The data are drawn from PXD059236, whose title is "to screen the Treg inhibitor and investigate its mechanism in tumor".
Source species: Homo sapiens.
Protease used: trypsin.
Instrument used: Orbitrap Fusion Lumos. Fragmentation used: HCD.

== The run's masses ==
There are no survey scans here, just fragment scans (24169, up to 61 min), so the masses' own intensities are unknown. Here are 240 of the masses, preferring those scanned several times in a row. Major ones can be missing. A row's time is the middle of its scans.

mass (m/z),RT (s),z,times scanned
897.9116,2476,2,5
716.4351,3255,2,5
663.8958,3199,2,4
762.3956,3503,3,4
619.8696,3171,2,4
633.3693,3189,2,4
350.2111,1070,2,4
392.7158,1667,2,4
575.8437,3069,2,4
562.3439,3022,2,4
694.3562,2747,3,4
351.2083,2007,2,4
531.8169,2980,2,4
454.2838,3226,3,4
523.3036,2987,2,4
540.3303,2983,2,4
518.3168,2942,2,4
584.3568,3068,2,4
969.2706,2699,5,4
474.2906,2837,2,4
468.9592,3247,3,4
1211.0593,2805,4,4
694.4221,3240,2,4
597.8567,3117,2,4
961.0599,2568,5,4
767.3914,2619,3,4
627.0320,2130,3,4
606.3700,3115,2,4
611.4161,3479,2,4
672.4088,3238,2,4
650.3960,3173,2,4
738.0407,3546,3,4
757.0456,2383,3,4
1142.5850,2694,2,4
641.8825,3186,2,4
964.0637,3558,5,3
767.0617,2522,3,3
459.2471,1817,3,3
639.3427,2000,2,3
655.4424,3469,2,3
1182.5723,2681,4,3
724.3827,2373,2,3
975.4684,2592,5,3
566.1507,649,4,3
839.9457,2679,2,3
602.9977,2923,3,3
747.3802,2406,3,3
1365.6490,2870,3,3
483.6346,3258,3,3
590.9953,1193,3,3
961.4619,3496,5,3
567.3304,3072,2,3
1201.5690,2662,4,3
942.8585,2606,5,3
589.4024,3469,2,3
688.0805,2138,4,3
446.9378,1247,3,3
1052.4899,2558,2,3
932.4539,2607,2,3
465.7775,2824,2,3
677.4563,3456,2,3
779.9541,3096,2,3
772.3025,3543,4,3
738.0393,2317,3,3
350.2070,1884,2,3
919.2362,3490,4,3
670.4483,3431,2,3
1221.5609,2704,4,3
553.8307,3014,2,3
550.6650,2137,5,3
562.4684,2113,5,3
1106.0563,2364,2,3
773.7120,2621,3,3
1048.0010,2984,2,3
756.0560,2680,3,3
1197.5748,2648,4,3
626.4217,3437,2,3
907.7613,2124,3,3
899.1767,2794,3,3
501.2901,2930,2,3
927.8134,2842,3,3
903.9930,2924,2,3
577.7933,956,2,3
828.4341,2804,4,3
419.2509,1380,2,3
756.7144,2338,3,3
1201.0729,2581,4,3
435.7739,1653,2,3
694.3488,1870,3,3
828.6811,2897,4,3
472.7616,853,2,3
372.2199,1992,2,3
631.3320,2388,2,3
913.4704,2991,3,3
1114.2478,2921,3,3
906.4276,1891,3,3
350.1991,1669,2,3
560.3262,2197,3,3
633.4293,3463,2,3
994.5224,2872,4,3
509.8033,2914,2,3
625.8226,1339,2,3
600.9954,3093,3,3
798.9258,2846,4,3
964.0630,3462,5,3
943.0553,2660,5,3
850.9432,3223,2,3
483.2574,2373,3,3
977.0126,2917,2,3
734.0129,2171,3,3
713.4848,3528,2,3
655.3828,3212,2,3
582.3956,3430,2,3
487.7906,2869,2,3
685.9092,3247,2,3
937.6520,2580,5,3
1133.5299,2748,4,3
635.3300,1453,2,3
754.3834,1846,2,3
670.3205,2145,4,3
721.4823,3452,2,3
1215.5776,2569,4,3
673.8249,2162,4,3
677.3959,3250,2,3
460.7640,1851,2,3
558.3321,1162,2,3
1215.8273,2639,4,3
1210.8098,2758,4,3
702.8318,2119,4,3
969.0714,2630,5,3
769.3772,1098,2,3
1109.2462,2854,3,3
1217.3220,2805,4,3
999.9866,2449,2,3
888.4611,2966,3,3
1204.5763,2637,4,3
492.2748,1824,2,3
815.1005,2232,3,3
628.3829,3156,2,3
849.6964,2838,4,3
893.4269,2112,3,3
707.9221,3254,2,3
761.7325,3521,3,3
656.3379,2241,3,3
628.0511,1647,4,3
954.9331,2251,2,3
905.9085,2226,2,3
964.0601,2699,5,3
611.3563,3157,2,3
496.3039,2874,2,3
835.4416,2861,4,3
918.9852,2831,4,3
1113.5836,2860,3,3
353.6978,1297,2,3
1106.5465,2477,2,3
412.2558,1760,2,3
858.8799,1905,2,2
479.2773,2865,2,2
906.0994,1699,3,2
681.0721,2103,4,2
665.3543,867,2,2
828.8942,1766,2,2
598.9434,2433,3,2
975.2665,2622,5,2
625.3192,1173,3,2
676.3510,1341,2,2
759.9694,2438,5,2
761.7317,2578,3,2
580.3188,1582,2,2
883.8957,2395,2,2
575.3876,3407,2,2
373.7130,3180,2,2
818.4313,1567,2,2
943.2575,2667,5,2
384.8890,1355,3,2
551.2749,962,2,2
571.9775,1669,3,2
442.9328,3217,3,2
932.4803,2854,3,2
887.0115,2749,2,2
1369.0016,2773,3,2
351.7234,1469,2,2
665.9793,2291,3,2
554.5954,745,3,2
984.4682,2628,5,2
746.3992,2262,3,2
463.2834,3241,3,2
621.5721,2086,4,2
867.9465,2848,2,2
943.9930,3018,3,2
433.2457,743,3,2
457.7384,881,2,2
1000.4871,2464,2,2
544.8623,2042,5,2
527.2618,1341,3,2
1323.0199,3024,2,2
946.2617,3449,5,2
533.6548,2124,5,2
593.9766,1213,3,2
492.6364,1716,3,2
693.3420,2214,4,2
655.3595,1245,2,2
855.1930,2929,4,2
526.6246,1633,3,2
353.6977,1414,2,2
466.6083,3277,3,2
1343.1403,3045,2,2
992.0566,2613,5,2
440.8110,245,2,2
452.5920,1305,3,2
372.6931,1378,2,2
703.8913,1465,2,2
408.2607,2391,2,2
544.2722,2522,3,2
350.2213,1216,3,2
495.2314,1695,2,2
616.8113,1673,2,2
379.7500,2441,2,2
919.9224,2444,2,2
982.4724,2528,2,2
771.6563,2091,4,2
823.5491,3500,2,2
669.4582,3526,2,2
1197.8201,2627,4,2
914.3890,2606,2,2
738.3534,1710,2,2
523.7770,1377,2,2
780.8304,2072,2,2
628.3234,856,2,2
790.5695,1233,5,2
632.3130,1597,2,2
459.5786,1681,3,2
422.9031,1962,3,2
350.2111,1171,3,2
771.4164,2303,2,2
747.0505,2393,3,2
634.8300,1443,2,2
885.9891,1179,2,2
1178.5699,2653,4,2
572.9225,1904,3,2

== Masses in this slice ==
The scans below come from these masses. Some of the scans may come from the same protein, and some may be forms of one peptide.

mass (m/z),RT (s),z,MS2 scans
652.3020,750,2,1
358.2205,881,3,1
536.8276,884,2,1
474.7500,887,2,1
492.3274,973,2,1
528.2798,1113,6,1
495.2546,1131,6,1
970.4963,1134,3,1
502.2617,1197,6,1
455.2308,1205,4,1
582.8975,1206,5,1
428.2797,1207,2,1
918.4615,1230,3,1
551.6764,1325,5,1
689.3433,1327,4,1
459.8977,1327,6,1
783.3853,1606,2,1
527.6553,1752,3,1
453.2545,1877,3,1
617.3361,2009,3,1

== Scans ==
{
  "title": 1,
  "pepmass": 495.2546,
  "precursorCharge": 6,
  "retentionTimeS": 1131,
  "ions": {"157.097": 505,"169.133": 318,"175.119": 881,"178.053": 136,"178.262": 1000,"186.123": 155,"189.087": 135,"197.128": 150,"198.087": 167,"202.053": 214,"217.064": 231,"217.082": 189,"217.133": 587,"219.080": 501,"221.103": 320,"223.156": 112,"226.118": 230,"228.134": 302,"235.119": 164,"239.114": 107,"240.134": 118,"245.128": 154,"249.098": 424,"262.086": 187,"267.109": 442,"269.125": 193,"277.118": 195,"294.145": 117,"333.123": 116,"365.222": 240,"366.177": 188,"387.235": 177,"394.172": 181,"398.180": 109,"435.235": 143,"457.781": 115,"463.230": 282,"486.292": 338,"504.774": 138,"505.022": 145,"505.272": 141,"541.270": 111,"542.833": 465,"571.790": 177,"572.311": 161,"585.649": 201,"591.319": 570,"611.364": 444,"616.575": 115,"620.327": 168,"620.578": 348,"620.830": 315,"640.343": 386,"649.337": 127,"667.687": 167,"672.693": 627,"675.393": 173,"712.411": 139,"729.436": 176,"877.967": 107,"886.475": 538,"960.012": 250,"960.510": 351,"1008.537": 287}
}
Peak annotations: {"175.119": "y1 +R", "729.436": "y6", "365.222": "y6++", "457.781": "y7++ +K[+57.0215]", "486.292": "y8++ +G", "542.833": "y9++ +I", "611.364": "y10++ +H", "675.393": "y11++ +Q", "572.311": "y15+++", "886.475": "y16++ +G", "591.319": "y16+++", "960.012": "y17++ +F", "640.343": "y17+++", "1008.537": "y18++ +P", "672.693": "y18+++", "157.097": "b2 +GV", "228.134": "b3 +A", "712.411": "y6-NH3", "877.967": "y16-NH3++", "333.123": "int AM[+15.9949]N", "366.177": "int VEH", "463.230": "int PVEH", "960.510": "y17++ isotope"}
Peptide candidates:
* GVAM[+15.9949]NPVEHPFGGGNHQHIGK[+57.0215]PSTIRR | medium, 80%
Protein: Large ribosomal subunit protein uL2 (RPL8, P62917), if the peptide is right

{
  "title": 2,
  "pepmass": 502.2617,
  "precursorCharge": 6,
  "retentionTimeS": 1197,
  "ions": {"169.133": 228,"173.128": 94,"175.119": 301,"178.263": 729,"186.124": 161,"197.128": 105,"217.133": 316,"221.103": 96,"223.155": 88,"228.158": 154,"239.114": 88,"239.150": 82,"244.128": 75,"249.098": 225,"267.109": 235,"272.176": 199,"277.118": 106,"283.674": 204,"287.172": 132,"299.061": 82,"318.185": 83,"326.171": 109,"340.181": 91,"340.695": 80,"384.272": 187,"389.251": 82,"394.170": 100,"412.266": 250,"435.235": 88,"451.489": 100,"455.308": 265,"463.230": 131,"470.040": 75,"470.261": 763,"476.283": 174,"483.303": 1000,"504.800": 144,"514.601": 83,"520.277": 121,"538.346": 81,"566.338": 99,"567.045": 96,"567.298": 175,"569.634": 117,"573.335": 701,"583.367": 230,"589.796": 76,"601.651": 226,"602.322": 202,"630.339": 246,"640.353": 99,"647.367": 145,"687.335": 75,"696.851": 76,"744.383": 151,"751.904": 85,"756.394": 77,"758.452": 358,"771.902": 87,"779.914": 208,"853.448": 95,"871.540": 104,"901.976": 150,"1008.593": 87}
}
Peak annotations: {"175.119": "y1 +R", "389.251": "y3 +TI", "476.283": "y4 +S", "573.335": "y5 +P", "287.172": "y5++", "758.452": "y7 +GK", "871.540": "y8 +I", "1008.593": "y9 +H", "504.800": "y9++", "779.914": "y15++", "520.277": "y15+++", "853.448": "y16++ +F", "901.976": "y17++ +P", "601.651": "y17+++", "412.266": "b4", "483.303": "b5 +A", "630.339": "b6 +M[+15.9949]", "744.383": "b7 +N", "186.124": "y3-H2O++", "239.150": "b2-NH3", "566.338": "b6-CH4SO", "384.272": "a4", "455.308": "a5", "169.133": "int PV-CO", "197.128": "int PV", "239.114": "int EH-CO", "249.098": "int EH-H2O", "267.109": "int EH", "326.171": "int PVE", "463.230": "int PVEH"}
Peptide candidates:
* VRGVAM[+15.9949]NPVEHPFGGGNHQHIGKPSTIR | high, 99%
Protein: Large ribosomal subunit protein uL2 (RPL8, P62917)

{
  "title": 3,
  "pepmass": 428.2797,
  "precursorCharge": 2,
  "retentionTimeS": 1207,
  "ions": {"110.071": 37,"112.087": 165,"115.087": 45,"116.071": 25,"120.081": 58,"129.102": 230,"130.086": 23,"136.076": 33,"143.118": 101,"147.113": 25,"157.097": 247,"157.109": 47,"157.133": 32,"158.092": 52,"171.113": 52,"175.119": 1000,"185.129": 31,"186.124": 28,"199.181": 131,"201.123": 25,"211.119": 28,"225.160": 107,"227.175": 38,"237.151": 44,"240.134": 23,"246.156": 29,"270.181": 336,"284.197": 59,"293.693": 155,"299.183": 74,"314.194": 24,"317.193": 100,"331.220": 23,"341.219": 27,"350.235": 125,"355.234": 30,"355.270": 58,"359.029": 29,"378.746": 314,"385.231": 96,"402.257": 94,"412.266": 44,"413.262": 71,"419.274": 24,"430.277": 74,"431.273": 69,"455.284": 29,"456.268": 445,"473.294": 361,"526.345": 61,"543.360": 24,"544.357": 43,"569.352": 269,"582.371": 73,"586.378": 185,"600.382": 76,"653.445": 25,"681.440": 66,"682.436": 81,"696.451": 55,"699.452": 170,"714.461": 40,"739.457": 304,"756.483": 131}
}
Peak annotations: {"175.119": "y1 +R", "331.220": "y2 +R", "402.257": "y3 +A", "473.294": "y4 +A", "237.151": "y4++", "586.378": "y5 +I", "293.693": "y5++", "350.235": "y6++ +L", "756.483": "y7 +G", "378.746": "y7++", "157.097": "b2 +VG", "270.181": "b3 +L", "681.440": "b7", "157.109": "y1-H2O", "158.092": "y1-NH3", "314.194": "y2-NH3", "385.231": "y3-NH3", "455.284": "y4-H2O", "456.268": "y4-NH3", "569.352": "y5-NH3", "682.436": "y6-NH3", "739.457": "y7-NH3", "129.102": "a2", "653.445": "a7", "419.274": "parent-H2O++", "143.118": "int GL-CO", "157.133": "int IA-CO", "171.113": "int GL", "185.129": "int IA", "199.181": "int LI-CO", "227.175": "int LI", "284.197": "int GLI", "299.183": "int AAR", "355.234": "int GLIA", "412.266": "int IAAR", "112.087": "imm. R-NH3"}
Peptide candidates:
* VGLIAARR | high, 99%
Protein: Large ribosomal subunit protein uL2 (RPL8, P62917)

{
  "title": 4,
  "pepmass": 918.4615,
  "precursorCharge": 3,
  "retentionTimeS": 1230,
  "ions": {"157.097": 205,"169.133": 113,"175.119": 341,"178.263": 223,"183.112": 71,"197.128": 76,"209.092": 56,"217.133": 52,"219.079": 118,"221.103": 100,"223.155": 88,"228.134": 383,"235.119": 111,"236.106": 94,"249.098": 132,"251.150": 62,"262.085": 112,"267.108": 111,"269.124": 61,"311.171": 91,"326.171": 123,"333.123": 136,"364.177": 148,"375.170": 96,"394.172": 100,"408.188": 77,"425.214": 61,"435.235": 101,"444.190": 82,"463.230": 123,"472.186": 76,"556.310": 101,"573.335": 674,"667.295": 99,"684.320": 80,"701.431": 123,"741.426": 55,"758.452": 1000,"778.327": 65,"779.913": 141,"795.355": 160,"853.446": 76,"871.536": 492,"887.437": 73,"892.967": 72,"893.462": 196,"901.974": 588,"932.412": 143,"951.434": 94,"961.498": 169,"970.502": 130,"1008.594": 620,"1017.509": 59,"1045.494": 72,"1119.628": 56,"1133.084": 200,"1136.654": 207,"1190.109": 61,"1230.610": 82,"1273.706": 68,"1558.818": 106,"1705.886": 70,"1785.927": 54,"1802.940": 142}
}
Compared with scan 2, this peptide measures about 255.16 Da lighter. Recurring here: scan 2's y1, y5, y7, y8, y9, y15++, y16++ and y17++. Moved by the same mass: scan 2's b4 to 157.097 (b2 here), b5 to 228.134 (b3 here), b6 to 375.170 (b4 here).
Peak annotations: {"175.119": "y1 +R", "573.335": "y5", "701.431": "y6 +K", "758.452": "y7 +G", "871.536": "y8 +I", "1008.594": "y9 +H", "1136.654": "y10 +Q", "1273.706": "y11 +H", "1558.818": "y15", "779.913": "y15++", "1705.886": "y16 +F", "853.446": "y16++", "1802.940": "y17 +P", "901.974": "y17++", "970.502": "y18++ +H", "1133.084": "y21++ +PVE", "1190.109": "y22++ +N", "157.097": "b2 +GV", "228.134": "b3 +A", "375.170": "b4 +M[+15.9949]", "951.434": "b9", "556.310": "y5-NH3", "741.426": "y7-NH3", "1119.628": "y10-NH3", "1785.927": "y17-NH3", "892.967": "y17-H2O++", "893.462": "y17-NH3++", "961.498": "y18-H2O++", "311.171": "b4-CH4SO", "425.214": "b5-CH4SO", "472.186": "b5-NH3", "887.437": "b9-CH4SO", "169.133": "int PV-CO", "197.128": "int PV", "219.079": "int AM[+15.9949]", "223.155": "int HI-CO", "235.119": "int HP", "249.098": "int EH-H2O", "251.150": "int HI", "262.085": "int M[+15.9949]N", "267.108": "int EH", "326.171": "int PVE", "333.123": "int AM[+15.9949]N", "463.230": "int PVEH"}
Peptide candidates:
* GVAM[+15.9949]NPVEHPFGGGNHQHIGKPSTIR | high, 99%
Protein: Large ribosomal subunit protein uL2 (RPL8, P62917)

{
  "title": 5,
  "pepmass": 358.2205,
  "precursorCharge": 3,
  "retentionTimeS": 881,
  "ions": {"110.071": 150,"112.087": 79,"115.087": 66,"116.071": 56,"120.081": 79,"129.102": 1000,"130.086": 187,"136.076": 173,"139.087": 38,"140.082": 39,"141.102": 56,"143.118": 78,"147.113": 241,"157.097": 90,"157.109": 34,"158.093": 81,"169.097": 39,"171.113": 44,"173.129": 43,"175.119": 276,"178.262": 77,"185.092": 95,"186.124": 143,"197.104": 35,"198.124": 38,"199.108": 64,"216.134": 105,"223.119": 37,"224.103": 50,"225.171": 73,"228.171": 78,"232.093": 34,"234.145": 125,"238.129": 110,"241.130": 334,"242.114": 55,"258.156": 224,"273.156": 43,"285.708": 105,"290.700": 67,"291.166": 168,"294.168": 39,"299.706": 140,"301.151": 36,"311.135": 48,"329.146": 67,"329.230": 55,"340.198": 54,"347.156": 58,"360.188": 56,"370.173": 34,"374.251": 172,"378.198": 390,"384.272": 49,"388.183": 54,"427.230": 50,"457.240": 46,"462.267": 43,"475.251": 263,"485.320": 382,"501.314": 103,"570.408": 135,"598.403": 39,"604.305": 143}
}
Peak annotations: {"147.113": "y1 +K", "234.145": "y2 +S", "291.166": "y3 +G", "378.198": "y4 +S", "475.251": "y5 +P", "238.129": "y5++", "258.156": "b2 +TR", "485.320": "b4 +VK", "598.403": "b5 +L", "299.706": "b5++", "129.102": "y1-H2O", "130.086": "y1-NH3", "216.134": "y2-H2O", "273.156": "y3-H2O", "360.188": "y4-H2O", "457.240": "y5-H2O", "241.130": "b2-NH3", "340.198": "b3-NH3", "290.700": "b5-H2O++", "329.230": "a3", "570.408": "a5", "157.097": "int PS-CO", "185.092": "int PS", "224.103": "int PSG-H2O", "228.171": "int VK", "232.093": "int SGS", "242.114": "int PSG", "329.146": "int PSGS", "384.272": "int RVK", "112.087": "imm. R-NH3"}
Peptide candidates:
* TRVKLPSGSK | high, 99%
Protein: Large ribosomal subunit protein uL2 (RPL8, P62917)

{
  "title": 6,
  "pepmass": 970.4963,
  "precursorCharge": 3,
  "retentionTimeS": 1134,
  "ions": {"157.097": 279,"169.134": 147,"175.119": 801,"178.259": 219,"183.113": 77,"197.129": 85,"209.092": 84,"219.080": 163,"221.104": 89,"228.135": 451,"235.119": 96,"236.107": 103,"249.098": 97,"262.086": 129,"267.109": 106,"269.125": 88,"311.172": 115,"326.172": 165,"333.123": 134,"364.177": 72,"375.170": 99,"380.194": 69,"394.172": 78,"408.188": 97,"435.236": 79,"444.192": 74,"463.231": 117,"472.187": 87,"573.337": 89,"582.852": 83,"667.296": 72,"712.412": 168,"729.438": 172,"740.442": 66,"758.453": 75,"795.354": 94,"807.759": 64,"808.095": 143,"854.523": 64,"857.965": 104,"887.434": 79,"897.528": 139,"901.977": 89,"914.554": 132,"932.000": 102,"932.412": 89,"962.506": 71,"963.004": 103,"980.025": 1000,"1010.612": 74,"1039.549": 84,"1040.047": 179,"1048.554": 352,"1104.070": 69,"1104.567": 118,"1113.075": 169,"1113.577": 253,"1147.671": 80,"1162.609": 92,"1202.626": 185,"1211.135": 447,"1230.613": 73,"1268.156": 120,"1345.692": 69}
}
Compared with scan 4, this peptide measures about 156.10 Da heavier. The peaks in common include scan 4's b2, b3, b4 and y1. Moved by the same mass, divided by the ion's charge: that scan's y5 to 729.438 (y6 here), y7 to 914.554 (y8 here), y15++ to 857.965 (y16++ here), y17++ to 980.025 (y18++ here), y18++ to 1048.554 (y19++ here).
Peak annotations: {"175.119": "y1 +R", "729.438": "y6", "914.554": "y8 +GK", "582.852": "y10++ +HI", "857.965": "y16++", "980.025": "y18++ +PF", "1048.554": "y19++ +H", "1113.075": "y20++ +E", "1162.609": "y21++ +V", "1211.135": "y22++ +P", "1268.156": "y23++ +N", "157.097": "b2 +GV", "228.135": "b3 +A", "375.170": "b4 +M[+15.9949]", "712.412": "y6-NH3", "897.528": "y8-NH3", "1010.612": "y9-NH3", "1147.671": "y10-NH3", "1039.549": "y19-H2O++", "1040.047": "y19-NH3++", "1104.070": "y20-H2O++", "1104.567": "y20-NH3++", "1202.626": "y22-NH3++", "311.172": "b4-CH4SO", "472.187": "b5-NH3", "887.434": "b9-CH4SO", "169.134": "int PV-CO", "197.129": "int PV", "219.080": "int AM[+15.9949]", "235.119": "int HP", "249.098": "int EH-H2O", "262.086": "int M[+15.9949]N", "267.109": "int EH", "326.172": "int PVE", "333.123": "int AM[+15.9949]N", "463.231": "int PVEH", "1113.577": "y20++ isotope"}
Peptide candidates:
* GVAM[+15.9949]NPVEHPFGGGNHQHIGKPSTIRR | high, 99%
Protein: Large ribosomal subunit protein uL2 (RPL8, P62917)

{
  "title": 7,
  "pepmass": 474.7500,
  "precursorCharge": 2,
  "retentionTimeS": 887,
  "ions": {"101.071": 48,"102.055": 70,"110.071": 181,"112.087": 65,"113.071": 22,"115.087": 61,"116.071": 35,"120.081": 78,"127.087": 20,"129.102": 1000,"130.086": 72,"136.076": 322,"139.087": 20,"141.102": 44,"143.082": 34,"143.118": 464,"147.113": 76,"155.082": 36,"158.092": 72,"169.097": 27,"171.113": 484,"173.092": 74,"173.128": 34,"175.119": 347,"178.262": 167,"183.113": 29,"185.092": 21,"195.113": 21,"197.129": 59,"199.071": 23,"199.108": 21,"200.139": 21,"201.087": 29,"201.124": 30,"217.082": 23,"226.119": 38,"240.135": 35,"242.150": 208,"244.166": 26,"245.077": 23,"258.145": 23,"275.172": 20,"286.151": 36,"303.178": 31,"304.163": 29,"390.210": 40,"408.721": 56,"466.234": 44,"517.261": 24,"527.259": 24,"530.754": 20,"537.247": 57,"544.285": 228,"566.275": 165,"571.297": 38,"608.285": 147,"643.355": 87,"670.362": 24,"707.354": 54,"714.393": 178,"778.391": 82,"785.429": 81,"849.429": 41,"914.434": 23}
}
Peak annotations: {"175.119": "y1 +R", "303.178": "y2 +Q", "390.210": "y3 +S", "537.247": "y4 +M[+15.9949]", "608.285": "y5 +A", "707.354": "y6 +V", "778.391": "y7 +A", "849.429": "y8 +A", "171.113": "b2 +VA", "242.150": "b3 +A", "158.092": "y1-NH3", "286.151": "y2-NH3", "544.285": "y5-CH4SO", "643.355": "y6-CH4SO", "714.393": "y7-CH4SO", "785.429": "y8-CH4SO", "143.118": "a2", "466.234": "parent-NH3++", "101.071": "imm. Q", "112.087": "imm. R-NH3"}
Peptide candidates:
* VAAVAM[+15.9949]SQR | high, 99%
Protein: Probable ATP-dependent RNA helicase DHX37 (DHX37, Q8IY37)

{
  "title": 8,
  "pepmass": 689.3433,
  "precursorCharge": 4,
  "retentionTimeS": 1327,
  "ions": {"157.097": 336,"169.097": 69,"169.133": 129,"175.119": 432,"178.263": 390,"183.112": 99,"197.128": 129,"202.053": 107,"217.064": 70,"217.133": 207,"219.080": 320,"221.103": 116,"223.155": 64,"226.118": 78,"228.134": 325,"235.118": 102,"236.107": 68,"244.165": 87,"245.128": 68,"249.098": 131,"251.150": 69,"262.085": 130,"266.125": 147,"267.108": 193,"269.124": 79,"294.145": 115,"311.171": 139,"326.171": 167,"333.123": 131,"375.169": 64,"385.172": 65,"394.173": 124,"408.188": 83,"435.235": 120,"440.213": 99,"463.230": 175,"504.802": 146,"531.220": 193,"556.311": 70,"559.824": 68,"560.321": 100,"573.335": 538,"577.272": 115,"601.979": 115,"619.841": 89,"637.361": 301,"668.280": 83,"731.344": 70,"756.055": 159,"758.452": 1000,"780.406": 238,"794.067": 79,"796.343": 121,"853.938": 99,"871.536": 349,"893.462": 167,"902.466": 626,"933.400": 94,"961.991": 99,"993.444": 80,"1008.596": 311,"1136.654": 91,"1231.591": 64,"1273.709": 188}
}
Relative to scan 4, the neutral mass is about 0.98 Da heavier. Recurring here: scan 4's b4, y1, y5, y7, y8, y9, y10 and y11. Moved by the same mass, divided by the ion's charge: that scan's y15++ to 780.406, y16++ to 853.938, y17++ to 902.466.
Peak annotations: {"175.119": "y1 +R", "573.335": "y5", "758.452": "y7 +GK", "871.536": "y8 +I", "1008.596": "y9 +H", "504.802": "y9++", "1136.654": "y10 +Q", "1273.709": "y11 +H", "637.361": "y11++", "780.406": "y15++", "853.938": "y16++ +F", "902.466": "y17++ +P", "601.979": "y17+++", "756.055": "y21+++", "794.067": "y22+++ +N", "157.097": "b2 +GV", "228.134": "b3 +A", "375.169": "b4 +M[+15.9949]", "556.311": "y5-NH3", "559.824": "y10-H2O++", "560.321": "y10-NH3++", "893.462": "y17-H2O++", "961.991": "y18-H2O++", "311.171": "b4-CH4SO", "169.133": "int PV-CO", "197.128": "int PV", "217.133": "int PF-CO", "219.080": "int AM[+15.9949]", "223.155": "int HI-CO", "235.118": "int HP", "245.128": "int PF", "249.098": "int EH-H2O", "251.150": "int HI", "262.085": "int M[+15.9949]N", "266.125": "int HQ", "267.108": "int EH", "326.171": "int PVE", "333.123": "int AM[+15.9949]N", "440.213": "int NPVE", "463.230": "int PVEH", "531.220": "int PFGGGN[+0.9840]"}
Peptide candidates:
* GVAM[+15.9949]NPVEHPFGGGN[+0.9840]HQHIGKPSTIR | fairly high, 90%
Protein: Large ribosomal subunit protein uL2 (RPL8, P62917)

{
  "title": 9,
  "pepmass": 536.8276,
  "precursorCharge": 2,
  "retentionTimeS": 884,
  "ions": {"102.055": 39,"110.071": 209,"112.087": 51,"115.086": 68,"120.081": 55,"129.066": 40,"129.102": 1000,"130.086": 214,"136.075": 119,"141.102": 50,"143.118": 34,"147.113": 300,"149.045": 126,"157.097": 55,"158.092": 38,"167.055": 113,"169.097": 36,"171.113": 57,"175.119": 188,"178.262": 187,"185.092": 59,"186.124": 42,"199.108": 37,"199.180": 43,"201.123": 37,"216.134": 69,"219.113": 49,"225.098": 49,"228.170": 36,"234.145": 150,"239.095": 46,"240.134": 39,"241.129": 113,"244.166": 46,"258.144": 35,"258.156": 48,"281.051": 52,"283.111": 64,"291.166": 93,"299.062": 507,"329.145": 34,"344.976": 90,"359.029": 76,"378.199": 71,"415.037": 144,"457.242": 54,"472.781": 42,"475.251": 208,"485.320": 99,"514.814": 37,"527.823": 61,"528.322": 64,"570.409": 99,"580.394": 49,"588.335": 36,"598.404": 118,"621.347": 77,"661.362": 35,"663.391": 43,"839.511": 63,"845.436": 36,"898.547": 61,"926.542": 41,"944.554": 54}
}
The same neutral mass as scan 5, in a different charge state and at about the same time. Shared peaks include scan 5's b2, b4, b5, y1, y2, y3, y4 and y5.
Peak annotations: {"147.113": "y1 +K", "234.145": "y2 +S", "291.166": "y3 +G", "378.199": "y4 +S", "475.251": "y5 +P", "588.335": "y6 +L", "258.156": "b2 +TR", "485.320": "b4 +VK", "598.404": "b5 +L", "839.511": "b8 +PSG", "926.542": "b9 +S", "129.102": "y1-H2O", "130.086": "y1-NH3", "216.134": "y2-H2O", "457.242": "y5-H2O", "241.129": "b2-NH3", "580.394": "b5-H2O", "570.409": "a5", "898.547": "a9", "527.823": "parent-H2O++", "329.145": "int PSGS", "112.087": "imm. R-NH3", "528.322": "parent-H2O++ isotope"}
Peptide candidates:
* TRVKLPSGSK | high, 99%
Protein: Large ribosomal subunit protein uL2 (RPL8, P62917)

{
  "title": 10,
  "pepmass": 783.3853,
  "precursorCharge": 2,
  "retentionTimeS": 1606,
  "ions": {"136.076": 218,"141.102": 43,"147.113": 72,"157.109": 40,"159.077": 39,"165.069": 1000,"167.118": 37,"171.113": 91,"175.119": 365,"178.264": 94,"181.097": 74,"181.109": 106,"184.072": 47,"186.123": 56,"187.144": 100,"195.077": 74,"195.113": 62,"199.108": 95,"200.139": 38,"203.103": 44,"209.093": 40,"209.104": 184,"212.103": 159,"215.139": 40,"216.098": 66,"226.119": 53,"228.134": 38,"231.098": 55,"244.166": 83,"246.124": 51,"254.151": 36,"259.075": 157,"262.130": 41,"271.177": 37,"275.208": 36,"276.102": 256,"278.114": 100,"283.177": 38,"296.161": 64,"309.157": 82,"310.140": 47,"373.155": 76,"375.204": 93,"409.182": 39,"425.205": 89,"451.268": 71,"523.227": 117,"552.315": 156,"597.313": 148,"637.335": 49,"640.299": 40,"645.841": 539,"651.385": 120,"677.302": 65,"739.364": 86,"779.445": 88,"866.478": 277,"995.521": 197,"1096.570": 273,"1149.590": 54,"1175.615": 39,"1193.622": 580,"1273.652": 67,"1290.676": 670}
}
Peak annotations: {"175.119": "y1 +R", "451.268": "y3 +YL", "552.315": "y4 +T", "651.385": "y5 +V", "779.445": "y6 +Q", "866.478": "y7 +S", "995.521": "y8 +E", "1096.570": "y9 +T", "1193.622": "y10 +P", "597.313": "y10++", "1290.676": "y11 +P", "645.841": "y11++", "276.102": "b2 +M[+15.9949]Q", "373.155": "b3 +P", "157.109": "y1-H2O", "271.177": "y2-NH3", "1175.615": "y10-H2O", "1273.652": "y11-NH3", "212.103": "b2-CH4SO", "259.075": "b2-NH3", "309.157": "b3-CH4SO", "167.118": "int PP-CO", "171.113": "int PT-CO", "181.097": "int PT-H2O", "195.113": "int PP", "199.108": "int PT", "200.139": "int QV-CO", "203.103": "int TE-CO", "216.098": "int SQ", "226.119": "int QP", "228.134": "int QV", "231.098": "int TE", "296.161": "int PPT", "425.205": "int PPTE", "640.299": "int PPTESQ", "136.076": "imm. Y"}
Peptide candidates:
* M[+15.9949]QPPTESQVTYLR | high, 99%
Protein: Probable ATP-dependent RNA helicase DHX37 (DHX37, Q8IY37)

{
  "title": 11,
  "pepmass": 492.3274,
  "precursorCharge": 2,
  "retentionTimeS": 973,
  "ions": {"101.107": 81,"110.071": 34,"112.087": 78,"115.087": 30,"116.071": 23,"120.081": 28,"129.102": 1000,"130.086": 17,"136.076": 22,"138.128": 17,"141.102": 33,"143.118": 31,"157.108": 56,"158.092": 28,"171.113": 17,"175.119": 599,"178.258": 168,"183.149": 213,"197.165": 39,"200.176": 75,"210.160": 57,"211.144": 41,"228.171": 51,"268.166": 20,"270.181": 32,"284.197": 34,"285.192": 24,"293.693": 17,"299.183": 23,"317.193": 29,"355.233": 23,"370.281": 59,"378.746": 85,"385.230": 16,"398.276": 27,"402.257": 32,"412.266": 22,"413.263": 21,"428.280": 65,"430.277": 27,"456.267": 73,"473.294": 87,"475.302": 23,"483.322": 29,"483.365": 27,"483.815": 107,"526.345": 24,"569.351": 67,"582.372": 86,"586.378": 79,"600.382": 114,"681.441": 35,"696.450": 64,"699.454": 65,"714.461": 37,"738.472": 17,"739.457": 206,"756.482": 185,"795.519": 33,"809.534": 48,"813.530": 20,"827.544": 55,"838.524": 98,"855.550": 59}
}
Relative to scan 3, the neutral mass is about 128.10 Da heavier. The peaks in common include scan 3's y1, y3, y4, y5, y5++, y7 and y7++. Shifted by that mass: scan 3's b2 to 285.192 (b3 here), b3 to 398.276 (b4 here), b7 to 809.534 (b8 here).
Peak annotations: {"175.119": "y1 +R", "402.257": "y3 +AR", "473.294": "y4 +A", "586.378": "y5 +I", "293.693": "y5++", "756.482": "y7 +GL", "378.746": "y7++", "855.550": "y8 +V", "428.280": "y8++", "228.171": "b2 +KV", "285.192": "b3 +G", "398.276": "b4 +L", "809.534": "b8", "157.108": "y1-H2O", "158.092": "y1-NH3", "385.230": "y3-NH3", "456.267": "y4-NH3", "569.351": "y5-NH3", "739.457": "y7-NH3", "838.524": "y8-NH3", "210.160": "b2-H2O", "211.144": "b2-NH3", "268.166": "b3-NH3", "101.107": "a1", "200.176": "a2", "370.281": "a4", "483.322": "parent-H2O++", "483.815": "parent-NH3++", "143.118": "int GL-CO", "171.113": "int GL", "270.181": "int VGL", "284.197": "int GLI", "299.183": "int AAR", "355.233": "int GLIA", "412.266": "int IAAR", "112.087": "imm. R-NH3"}
Peptide candidates:
* KVGLIAARR | high, 99%
Protein: Large ribosomal subunit protein uL2 (RPL8, P62917)

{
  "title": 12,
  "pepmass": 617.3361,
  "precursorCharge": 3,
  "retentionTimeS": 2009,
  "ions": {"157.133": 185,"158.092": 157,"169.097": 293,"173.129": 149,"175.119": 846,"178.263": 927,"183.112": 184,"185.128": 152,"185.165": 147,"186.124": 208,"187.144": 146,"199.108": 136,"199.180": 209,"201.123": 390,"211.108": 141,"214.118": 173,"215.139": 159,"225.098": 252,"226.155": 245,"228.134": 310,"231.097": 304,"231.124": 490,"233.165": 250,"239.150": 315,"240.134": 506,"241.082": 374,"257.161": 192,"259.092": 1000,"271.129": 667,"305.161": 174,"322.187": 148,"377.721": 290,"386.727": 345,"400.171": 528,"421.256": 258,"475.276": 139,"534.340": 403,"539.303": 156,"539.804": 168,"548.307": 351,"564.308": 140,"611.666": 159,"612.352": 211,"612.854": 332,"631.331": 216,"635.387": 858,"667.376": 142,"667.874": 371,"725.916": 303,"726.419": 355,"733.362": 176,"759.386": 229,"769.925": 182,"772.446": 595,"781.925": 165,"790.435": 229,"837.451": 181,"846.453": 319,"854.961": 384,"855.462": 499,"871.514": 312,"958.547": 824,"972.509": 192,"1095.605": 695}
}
Peak annotations: {"175.119": "y1 +R", "322.187": "y2 +F", "421.256": "y3 +V", "534.340": "y4 +L", "635.387": "y5 +T", "772.446": "y6 +H", "386.727": "y6++", "871.514": "y7 +V", "958.547": "y8 +S", "1095.605": "y9 +H", "548.307": "y9++", "612.352": "y10++ +K", "725.916": "y12++ +VQ", "790.435": "y13++ +E", "854.961": "y14++ +E", "271.129": "b2 +[+42.0106]-VE", "400.171": "b3 +E", "158.092": "y1-NH3", "305.161": "y2-NH3", "377.721": "y6-H2O++", "539.303": "y9-H2O++", "667.376": "y11-H2O++", "667.874": "y11-NH3++", "781.925": "y13-NH3++", "846.453": "y14-NH3++", "611.666": "parent-NH3+++", "187.144": "int TL-CO", "215.139": "int TL", "225.098": "int HS", "228.134": "int VQ", "231.097": "int EE-CO", "241.082": "int EE-H2O", "257.161": "int QK", "259.092": "int EE", "539.804": "y9-H2O++ isotope", "726.419": "y12++ isotope", "855.462": "y14++ isotope"}
Peptide candidates:
* [+42.0106]-VEEVQKHSVHTLVFR | high, 99%
Protein: Pleiotropic regulator 1 (PLRG1, O43660)

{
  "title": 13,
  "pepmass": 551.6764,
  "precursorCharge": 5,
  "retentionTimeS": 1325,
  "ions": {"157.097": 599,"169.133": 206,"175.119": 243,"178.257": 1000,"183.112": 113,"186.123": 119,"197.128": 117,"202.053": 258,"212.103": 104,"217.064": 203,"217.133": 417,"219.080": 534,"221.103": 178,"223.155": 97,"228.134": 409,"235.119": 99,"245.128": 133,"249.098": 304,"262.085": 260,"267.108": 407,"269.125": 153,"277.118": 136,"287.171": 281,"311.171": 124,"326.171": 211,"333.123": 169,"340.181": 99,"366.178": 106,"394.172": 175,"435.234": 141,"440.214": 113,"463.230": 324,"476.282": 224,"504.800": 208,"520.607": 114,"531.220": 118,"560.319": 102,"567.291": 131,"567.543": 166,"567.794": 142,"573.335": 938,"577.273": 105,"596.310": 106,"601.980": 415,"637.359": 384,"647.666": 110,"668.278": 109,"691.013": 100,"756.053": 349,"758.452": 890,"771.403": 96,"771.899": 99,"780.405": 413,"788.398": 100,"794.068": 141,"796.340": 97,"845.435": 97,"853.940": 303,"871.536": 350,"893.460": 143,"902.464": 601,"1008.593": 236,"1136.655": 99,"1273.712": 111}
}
Same neutral mass as scan 8, at another charge and at about the same time. The peaks in common include that scan's y11, y11++, y15++, y16++, y17++, y17+++, y21+++ and y22+++.
Peak annotations: {"175.119": "y1 +R", "476.282": "y4 +STI", "573.335": "y5 +P", "287.171": "y5++", "758.452": "y7 +GK", "871.536": "y8 +I", "1008.593": "y9 +H", "504.800": "y9++", "1136.655": "y10 +Q", "1273.712": "y11 +H", "637.359": "y11++", "780.405": "y15++", "520.607": "y15+++", "853.940": "y16++ +F", "902.464": "y17++ +P", "601.980": "y17+++", "647.666": "y18+++ +H", "756.053": "y21+++ +PVE", "794.068": "y22+++ +N", "157.097": "b2 +GV", "228.134": "b3 +A", "186.123": "y3-H2O++", "560.319": "y10-NH3++", "771.403": "y15-H2O++", "771.899": "y15-NH3++", "893.460": "y17-H2O++", "311.171": "b4-CH4SO", "169.133": "int PV-CO", "197.128": "int PV", "212.103": "int NP", "217.133": "int PF-CO", "219.080": "int AM[+15.9949]", "235.119": "int HP", "245.128": "int PF", "249.098": "int EH-H2O", "262.085": "int M[+15.9949]N", "267.108": "int EH", "326.171": "int PVE", "333.123": "int AM[+15.9949]N", "366.178": "int VEH", "440.214": "int NPVE", "463.230": "int PVEH", "531.220": "int PFGGGN[+0.9840]"}
Peptide candidates:
* GVAM[+15.9949]NPVEHPFGGGN[+0.9840]HQHIGKPSTIR | fairly high, 85%
Protein: Large ribosomal subunit protein uL2 (RPL8, P62917)

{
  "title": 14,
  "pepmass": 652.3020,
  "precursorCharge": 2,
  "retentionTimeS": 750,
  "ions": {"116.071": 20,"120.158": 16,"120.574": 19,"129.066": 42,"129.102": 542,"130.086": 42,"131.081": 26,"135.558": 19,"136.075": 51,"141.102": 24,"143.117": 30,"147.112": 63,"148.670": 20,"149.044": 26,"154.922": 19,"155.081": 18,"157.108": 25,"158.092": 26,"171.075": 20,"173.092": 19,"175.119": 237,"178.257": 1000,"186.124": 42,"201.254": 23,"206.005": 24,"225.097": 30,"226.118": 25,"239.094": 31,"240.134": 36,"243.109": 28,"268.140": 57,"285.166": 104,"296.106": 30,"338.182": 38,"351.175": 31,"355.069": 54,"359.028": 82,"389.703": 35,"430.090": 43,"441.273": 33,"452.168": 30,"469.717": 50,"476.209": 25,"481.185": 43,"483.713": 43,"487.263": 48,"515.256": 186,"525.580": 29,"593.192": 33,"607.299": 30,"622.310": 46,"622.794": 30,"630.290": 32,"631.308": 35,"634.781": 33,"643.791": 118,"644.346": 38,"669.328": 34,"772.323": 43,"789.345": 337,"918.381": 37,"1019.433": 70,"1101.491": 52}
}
Peak annotations: {"175.119": "y1 +R", "338.182": "y2 +Y", "789.345": "y6", "918.381": "y7 +E", "1019.433": "y8 +T", "129.066": "b2 +AG", "285.166": "b3 +R", "515.256": "b5 +TE", "669.328": "b7 +PG", "483.713": "b9++ +HC[+57.0215]", "157.108": "y1-H2O", "158.092": "y1-NH3", "481.185": "y3-NH3", "772.323": "y6-NH3", "268.140": "b3-NH3", "487.263": "a5", "643.791": "parent-NH3++", "452.168": "int PGHC[+57.0215]", "136.075": "imm. Y"}
Peptide candidates:
* AGRTEPGHC[+57.0215]YR | high, 99%
Protein: Probable ATP-dependent RNA helicase DHX37 (DHX37, Q8IY37)

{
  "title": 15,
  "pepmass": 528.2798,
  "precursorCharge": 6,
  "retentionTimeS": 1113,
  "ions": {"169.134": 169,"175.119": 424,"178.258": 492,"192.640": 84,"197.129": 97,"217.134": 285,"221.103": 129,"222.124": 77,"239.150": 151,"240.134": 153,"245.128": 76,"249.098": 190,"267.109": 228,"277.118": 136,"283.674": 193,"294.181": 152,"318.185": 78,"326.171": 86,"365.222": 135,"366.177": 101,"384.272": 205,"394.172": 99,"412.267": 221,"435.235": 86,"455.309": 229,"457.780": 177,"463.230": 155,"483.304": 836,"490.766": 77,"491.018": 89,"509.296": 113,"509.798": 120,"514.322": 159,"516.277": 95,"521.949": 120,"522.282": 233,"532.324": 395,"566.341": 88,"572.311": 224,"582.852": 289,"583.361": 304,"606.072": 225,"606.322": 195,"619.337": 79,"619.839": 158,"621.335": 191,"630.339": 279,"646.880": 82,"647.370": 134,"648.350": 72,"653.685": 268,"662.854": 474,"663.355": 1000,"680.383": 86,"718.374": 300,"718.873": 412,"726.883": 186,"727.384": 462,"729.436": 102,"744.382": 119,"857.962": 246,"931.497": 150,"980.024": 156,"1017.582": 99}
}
Compared with scan 2, the neutral mass is about 156.11 Da heavier. Shared peaks include scan 2's b4, b5, b6, b7 and y1. Shifted by that mass, divided by the ion's charge: that scan's y5 to 729.436 (y6 here), y5++ to 365.222 (y6++ here), y9++ to 582.852 (y10++ here), y15++ to 857.962 (y16++ here), y15+++ to 572.311 (y16+++ here).
Peak annotations: {"175.119": "y1 +R", "729.436": "y6", "365.222": "y6++", "457.780": "y8++ +GK", "514.322": "y9++ +I", "582.852": "y10++ +H", "646.880": "y11++ +Q", "857.962": "y16++", "572.311": "y16+++", "931.497": "y17++ +F", "621.335": "y17+++", "980.024": "y18++ +P", "653.685": "y18+++", "412.267": "b4", "483.304": "b5 +A", "630.339": "b6 +M[+15.9949]", "744.382": "b7 +N", "239.150": "b2-NH3", "566.341": "b6-CH4SO", "680.383": "b7-CH4SO", "384.272": "a4", "455.309": "a5", "326.171": "int PVE", "366.177": "int VEH", "463.230": "int PVEH"}
Peptide candidates:
* VRGVAM[+15.9949]NPVEHPFGGGNHQHIGKPSTIRR | fairly high, 90%
Protein: Large ribosomal subunit protein uL2 (RPL8, P62917)

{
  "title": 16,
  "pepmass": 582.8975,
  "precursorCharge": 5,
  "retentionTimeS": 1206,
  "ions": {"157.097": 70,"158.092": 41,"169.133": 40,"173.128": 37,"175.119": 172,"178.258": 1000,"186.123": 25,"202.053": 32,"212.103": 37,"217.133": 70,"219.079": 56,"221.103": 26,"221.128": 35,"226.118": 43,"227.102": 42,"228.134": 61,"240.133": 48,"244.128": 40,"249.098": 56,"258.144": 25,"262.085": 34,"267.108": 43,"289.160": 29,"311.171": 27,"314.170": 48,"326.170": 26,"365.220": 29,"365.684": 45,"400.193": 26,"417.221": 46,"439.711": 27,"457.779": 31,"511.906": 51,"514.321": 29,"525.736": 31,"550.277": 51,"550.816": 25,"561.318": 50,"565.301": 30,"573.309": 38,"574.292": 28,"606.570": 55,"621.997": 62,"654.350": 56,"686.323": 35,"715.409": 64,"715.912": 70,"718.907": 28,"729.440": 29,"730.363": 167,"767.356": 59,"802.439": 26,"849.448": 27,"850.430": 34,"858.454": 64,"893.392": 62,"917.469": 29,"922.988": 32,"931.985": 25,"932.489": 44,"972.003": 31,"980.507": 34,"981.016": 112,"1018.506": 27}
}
Relative to scan 6, the neutral mass is about 0.98 Da heavier. Shared peaks include that scan's b2, b3, y1 and y6. Moved by the same mass, divided by the ion's charge: that scan's y16++ to 858.454, y18++ to 980.507.
Peak annotations: {"175.119": "y1 +R", "729.440": "y6", "365.220": "y6++", "457.779": "y8++ +GK", "514.321": "y9++ +I", "715.409": "y12++ +HQH", "858.454": "y16++", "931.985": "y17++ +F", "980.507": "y18++ +P", "157.097": "b2 +GV", "228.134": "b3 +A", "158.092": "y1-NH3", "849.448": "y16-H2O++", "922.988": "y17-H2O++", "972.003": "y18-NH3++", "311.171": "b4-CH4SO", "715.912": "y12++ isotope", "932.489": "y17++ isotope"}
Peptide candidates:
* GVAM[+15.9949]NPVEHPFGGGN[+0.9840]HQHIGKPSTIRR | medium, 80%
* GVAM[+15.9949]NPVEHPFGGGNHQ[+0.9840]HIGKPSTIRR | very low, 5%
The site of the modification is ambiguous.
Protein: Large ribosomal subunit protein uL2 (RPL8, P62917)

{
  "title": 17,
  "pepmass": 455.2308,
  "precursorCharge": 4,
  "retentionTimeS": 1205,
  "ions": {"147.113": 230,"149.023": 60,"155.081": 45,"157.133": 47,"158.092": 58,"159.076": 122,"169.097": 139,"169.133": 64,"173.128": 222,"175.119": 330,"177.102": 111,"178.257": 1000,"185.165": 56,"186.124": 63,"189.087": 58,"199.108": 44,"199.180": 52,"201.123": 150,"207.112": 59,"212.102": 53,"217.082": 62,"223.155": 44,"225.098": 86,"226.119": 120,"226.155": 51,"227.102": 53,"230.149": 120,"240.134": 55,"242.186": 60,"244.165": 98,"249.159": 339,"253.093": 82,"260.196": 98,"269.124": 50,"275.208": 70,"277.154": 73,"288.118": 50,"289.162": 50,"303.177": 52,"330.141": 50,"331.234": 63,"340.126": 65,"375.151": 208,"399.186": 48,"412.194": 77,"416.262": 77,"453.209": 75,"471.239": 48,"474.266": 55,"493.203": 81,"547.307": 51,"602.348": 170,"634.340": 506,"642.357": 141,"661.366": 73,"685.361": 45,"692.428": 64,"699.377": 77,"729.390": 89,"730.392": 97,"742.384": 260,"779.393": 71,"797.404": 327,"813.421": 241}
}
Peak annotations: {"147.113": "y1 +K", "275.208": "y2 +K", "602.348": "y5 +PET", "471.239": "y8++ +SHN[+0.9840]", "159.076": "b2 +AS", "330.141": "b4 +GN", "493.203": "b5 +Y"}
Peptide candidates:
* ASGNYATVISHN[+0.9840]PETKK | medium, 75%
Protein: Large ribosomal subunit protein uL2 (RPL8, P62917), if the peptide is right

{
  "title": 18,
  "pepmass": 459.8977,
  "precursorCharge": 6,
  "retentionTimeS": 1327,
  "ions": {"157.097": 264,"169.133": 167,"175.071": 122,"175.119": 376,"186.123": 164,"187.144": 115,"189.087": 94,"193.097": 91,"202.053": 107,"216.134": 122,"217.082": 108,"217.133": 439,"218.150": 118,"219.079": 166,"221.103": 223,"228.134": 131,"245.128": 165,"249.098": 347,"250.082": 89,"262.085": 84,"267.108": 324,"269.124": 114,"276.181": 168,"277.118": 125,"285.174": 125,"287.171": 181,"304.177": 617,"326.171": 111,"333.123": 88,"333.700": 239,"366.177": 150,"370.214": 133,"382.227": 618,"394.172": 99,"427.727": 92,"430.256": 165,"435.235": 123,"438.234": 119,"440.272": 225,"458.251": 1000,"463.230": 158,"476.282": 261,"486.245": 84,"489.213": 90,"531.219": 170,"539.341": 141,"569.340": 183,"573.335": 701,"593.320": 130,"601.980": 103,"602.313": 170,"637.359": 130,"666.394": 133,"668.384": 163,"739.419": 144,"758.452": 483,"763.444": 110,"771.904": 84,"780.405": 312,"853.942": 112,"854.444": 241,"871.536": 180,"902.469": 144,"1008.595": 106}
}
Same neutral mass as scan 8, at another charge and at about the same time. Recurring here: that scan's y7, y8, y9, y11++, y15++, y16++, y17++ and y17+++.
Peak annotations: {"175.119": "y1 +R", "476.282": "y4 +STI", "573.335": "y5 +P", "287.171": "y5++", "758.452": "y7 +GK", "871.536": "y8 +I", "1008.595": "y9 +H", "637.359": "y11++ +HQ", "780.405": "y15++", "853.942": "y16++ +F", "902.469": "y17++ +P", "601.980": "y17+++", "157.097": "b2 +GV", "228.134": "b3 +A", "489.213": "b5 +M[+15.9949]N", "186.123": "y3-H2O++", "326.171": "int PVE", "333.123": "int AM[+15.9949]N", "366.177": "int VEH", "463.230": "int PVEH", "531.219": "int PFGGGN[+0.9840]", "602.313": "y17+++ isotope"}
Peptide candidates:
* GVAM[+15.9949]NPVEHPFGGGN[+0.9840]HQHIGKPSTIR | fairly high, 90%
Protein: Large ribosomal subunit protein uL2 (RPL8, P62917)

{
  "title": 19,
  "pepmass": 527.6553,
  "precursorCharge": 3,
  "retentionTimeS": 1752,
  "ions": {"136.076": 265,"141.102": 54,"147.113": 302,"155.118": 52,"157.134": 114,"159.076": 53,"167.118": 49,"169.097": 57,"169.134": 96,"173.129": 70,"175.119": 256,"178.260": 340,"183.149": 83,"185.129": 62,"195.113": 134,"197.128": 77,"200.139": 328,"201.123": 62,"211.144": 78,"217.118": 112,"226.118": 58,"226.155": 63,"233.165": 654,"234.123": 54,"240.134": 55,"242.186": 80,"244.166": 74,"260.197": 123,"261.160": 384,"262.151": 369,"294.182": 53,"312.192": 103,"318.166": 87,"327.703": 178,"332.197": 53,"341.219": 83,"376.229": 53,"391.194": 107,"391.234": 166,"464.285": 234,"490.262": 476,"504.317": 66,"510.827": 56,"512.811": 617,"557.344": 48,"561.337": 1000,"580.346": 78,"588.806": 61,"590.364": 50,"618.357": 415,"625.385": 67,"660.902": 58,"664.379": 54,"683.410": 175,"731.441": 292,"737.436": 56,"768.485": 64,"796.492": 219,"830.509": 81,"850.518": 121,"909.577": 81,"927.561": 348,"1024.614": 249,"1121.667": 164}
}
Peak annotations: {"175.119": "y1 +R", "262.151": "y2 +S", "391.194": "y3 +E", "490.262": "y4 +V", "618.357": "y5 +K", "731.441": "y6 +I", "830.509": "y7 +V", "927.561": "y8 +P", "464.285": "y8++", "1024.614": "y9 +P", "512.811": "y9++", "1121.667": "y10 +P", "561.337": "y10++", "625.385": "y11++ +K", "660.902": "y12++ +A", "261.160": "b2 +LF", "332.197": "b3 +A", "557.344": "b5 +KP", "327.703": "b6++ +P", "376.229": "b7++ +P", "850.518": "b8 +V", "233.165": "a2", "167.118": "int PP-CO", "169.134": "int PV-CO", "195.113": "int PP", "197.128": "int PV", "200.139": "int AK", "226.155": "int KP", "242.186": "int IK", "294.182": "int PPV", "391.234": "int PPPV", "504.317": "int PPPVI"}
Peptide candidates:
* LFAKPPPVIKVESR | high, 99%
Protein: Probable ATP-dependent RNA helicase DHX37 (DHX37, Q8IY37)

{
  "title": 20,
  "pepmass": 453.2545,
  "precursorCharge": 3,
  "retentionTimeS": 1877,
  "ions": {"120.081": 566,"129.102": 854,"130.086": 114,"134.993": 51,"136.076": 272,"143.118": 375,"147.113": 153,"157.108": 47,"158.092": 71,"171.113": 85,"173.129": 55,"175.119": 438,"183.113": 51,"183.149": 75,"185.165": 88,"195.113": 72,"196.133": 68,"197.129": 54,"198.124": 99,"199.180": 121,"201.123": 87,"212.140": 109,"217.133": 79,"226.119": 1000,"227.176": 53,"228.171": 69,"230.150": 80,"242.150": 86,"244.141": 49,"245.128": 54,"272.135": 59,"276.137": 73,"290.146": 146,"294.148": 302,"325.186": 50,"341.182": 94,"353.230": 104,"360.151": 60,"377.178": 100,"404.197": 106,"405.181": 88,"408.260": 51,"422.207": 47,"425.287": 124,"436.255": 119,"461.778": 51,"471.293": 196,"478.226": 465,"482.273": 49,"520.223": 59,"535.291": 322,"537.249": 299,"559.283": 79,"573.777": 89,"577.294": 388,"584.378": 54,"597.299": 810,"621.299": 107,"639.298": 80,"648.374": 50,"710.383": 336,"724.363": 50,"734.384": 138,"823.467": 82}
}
Peak annotations: {"147.113": "y1 +K", "294.148": "y2 +M[+15.9949]", "422.207": "y3 +Q", "535.291": "y4 +L", "648.374": "y5 +I", "353.230": "b3 +RPV", "482.273": "b4 +E", "597.299": "b5 +D", "710.383": "b6 +L", "823.467": "b7 +I", "129.102": "y1-H2O", "130.086": "y1-NH3", "230.150": "y2-CH4SO", "276.137": "y2-H2O", "404.197": "y3-H2O", "405.181": "y3-NH3", "471.293": "y4-CH4SO", "584.378": "y5-CH4SO", "290.146": "b5-H2O++"}
Peptide candidates:
* RPVEDLILQM[+15.9949]K | high, 99%
Protein: Probable ATP-dependent RNA helicase DHX37 (DHX37, Q8IY37)

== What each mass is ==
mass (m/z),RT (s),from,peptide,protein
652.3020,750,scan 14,AGRTEPGHC[+57.0215]YR,DHX37
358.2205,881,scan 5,TRVKLPSGSK,RPL8
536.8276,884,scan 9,TRVKLPSGSK,RPL8
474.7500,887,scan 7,VAAVAM[+15.9949]SQR,DHX37
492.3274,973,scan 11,KVGLIAARR,RPL8
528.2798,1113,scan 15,VRGVAM[+15.9949]NPVEHPFGGGNHQHIGKPSTIRR,RPL8
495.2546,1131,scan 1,GVAM[+15.9949]NPVEHPFGGGNHQHIGK[+57.0215]PSTIRR (uncertain),"RPL8, if the peptide is right"
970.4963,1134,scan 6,GVAM[+15.9949]NPVEHPFGGGNHQHIGKPSTIRR,RPL8
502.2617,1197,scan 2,VRGVAM[+15.9949]NPVEHPFGGGNHQHIGKPSTIR,RPL8
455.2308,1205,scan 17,ASGNYATVISHN[+0.9840]PETKK (uncertain),"RPL8, if the peptide is right"
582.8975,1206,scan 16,GVAM[+15.9949]NPVEHPFGGGN[+0.9840]HQHIGKPSTIRR (site uncertain),RPL8
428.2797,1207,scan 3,VGLIAARR,RPL8
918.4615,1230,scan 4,GVAM[+15.9949]NPVEHPFGGGNHQHIGKPSTIR,RPL8
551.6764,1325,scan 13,GVAM[+15.9949]NPVEHPFGGGN[+0.9840]HQHIGKPSTIR,RPL8
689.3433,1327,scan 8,GVAM[+15.9949]NPVEHPFGGGN[+0.9840]HQHIGKPSTIR,RPL8
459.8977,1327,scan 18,GVAM[+15.9949]NPVEHPFGGGN[+0.9840]HQHIGKPSTIR,RPL8
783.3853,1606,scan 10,M[+15.9949]QPPTESQVTYLR,DHX37
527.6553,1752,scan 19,LFAKPPPVIKVESR,DHX37
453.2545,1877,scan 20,RPVEDLILQM[+15.9949]K,DHX37
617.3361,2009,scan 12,[+42.0106]-VEEVQKHSVHTLVFR,PLRG1

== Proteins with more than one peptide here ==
- Scans 2, 3, 4, 5, 6, 8, 9, 11, 13, 15, 16 and 18: 7 peptides of Large ribosomal subunit protein uL2 (RPL8, P62917). These scans cover residues 146-155, 199-227 and 234-242 of its 257 residues. Scans 1 and 17 may belong here too.
- Scans 7, 10, 14, 19 and 20: 5 peptides of Probable ATP-dependent RNA helicase DHX37 (DHX37, Q8IY37). These scans cover residues 309-317, 422-435, 672-682, 703-713 and 914-926 of its 1157 residues.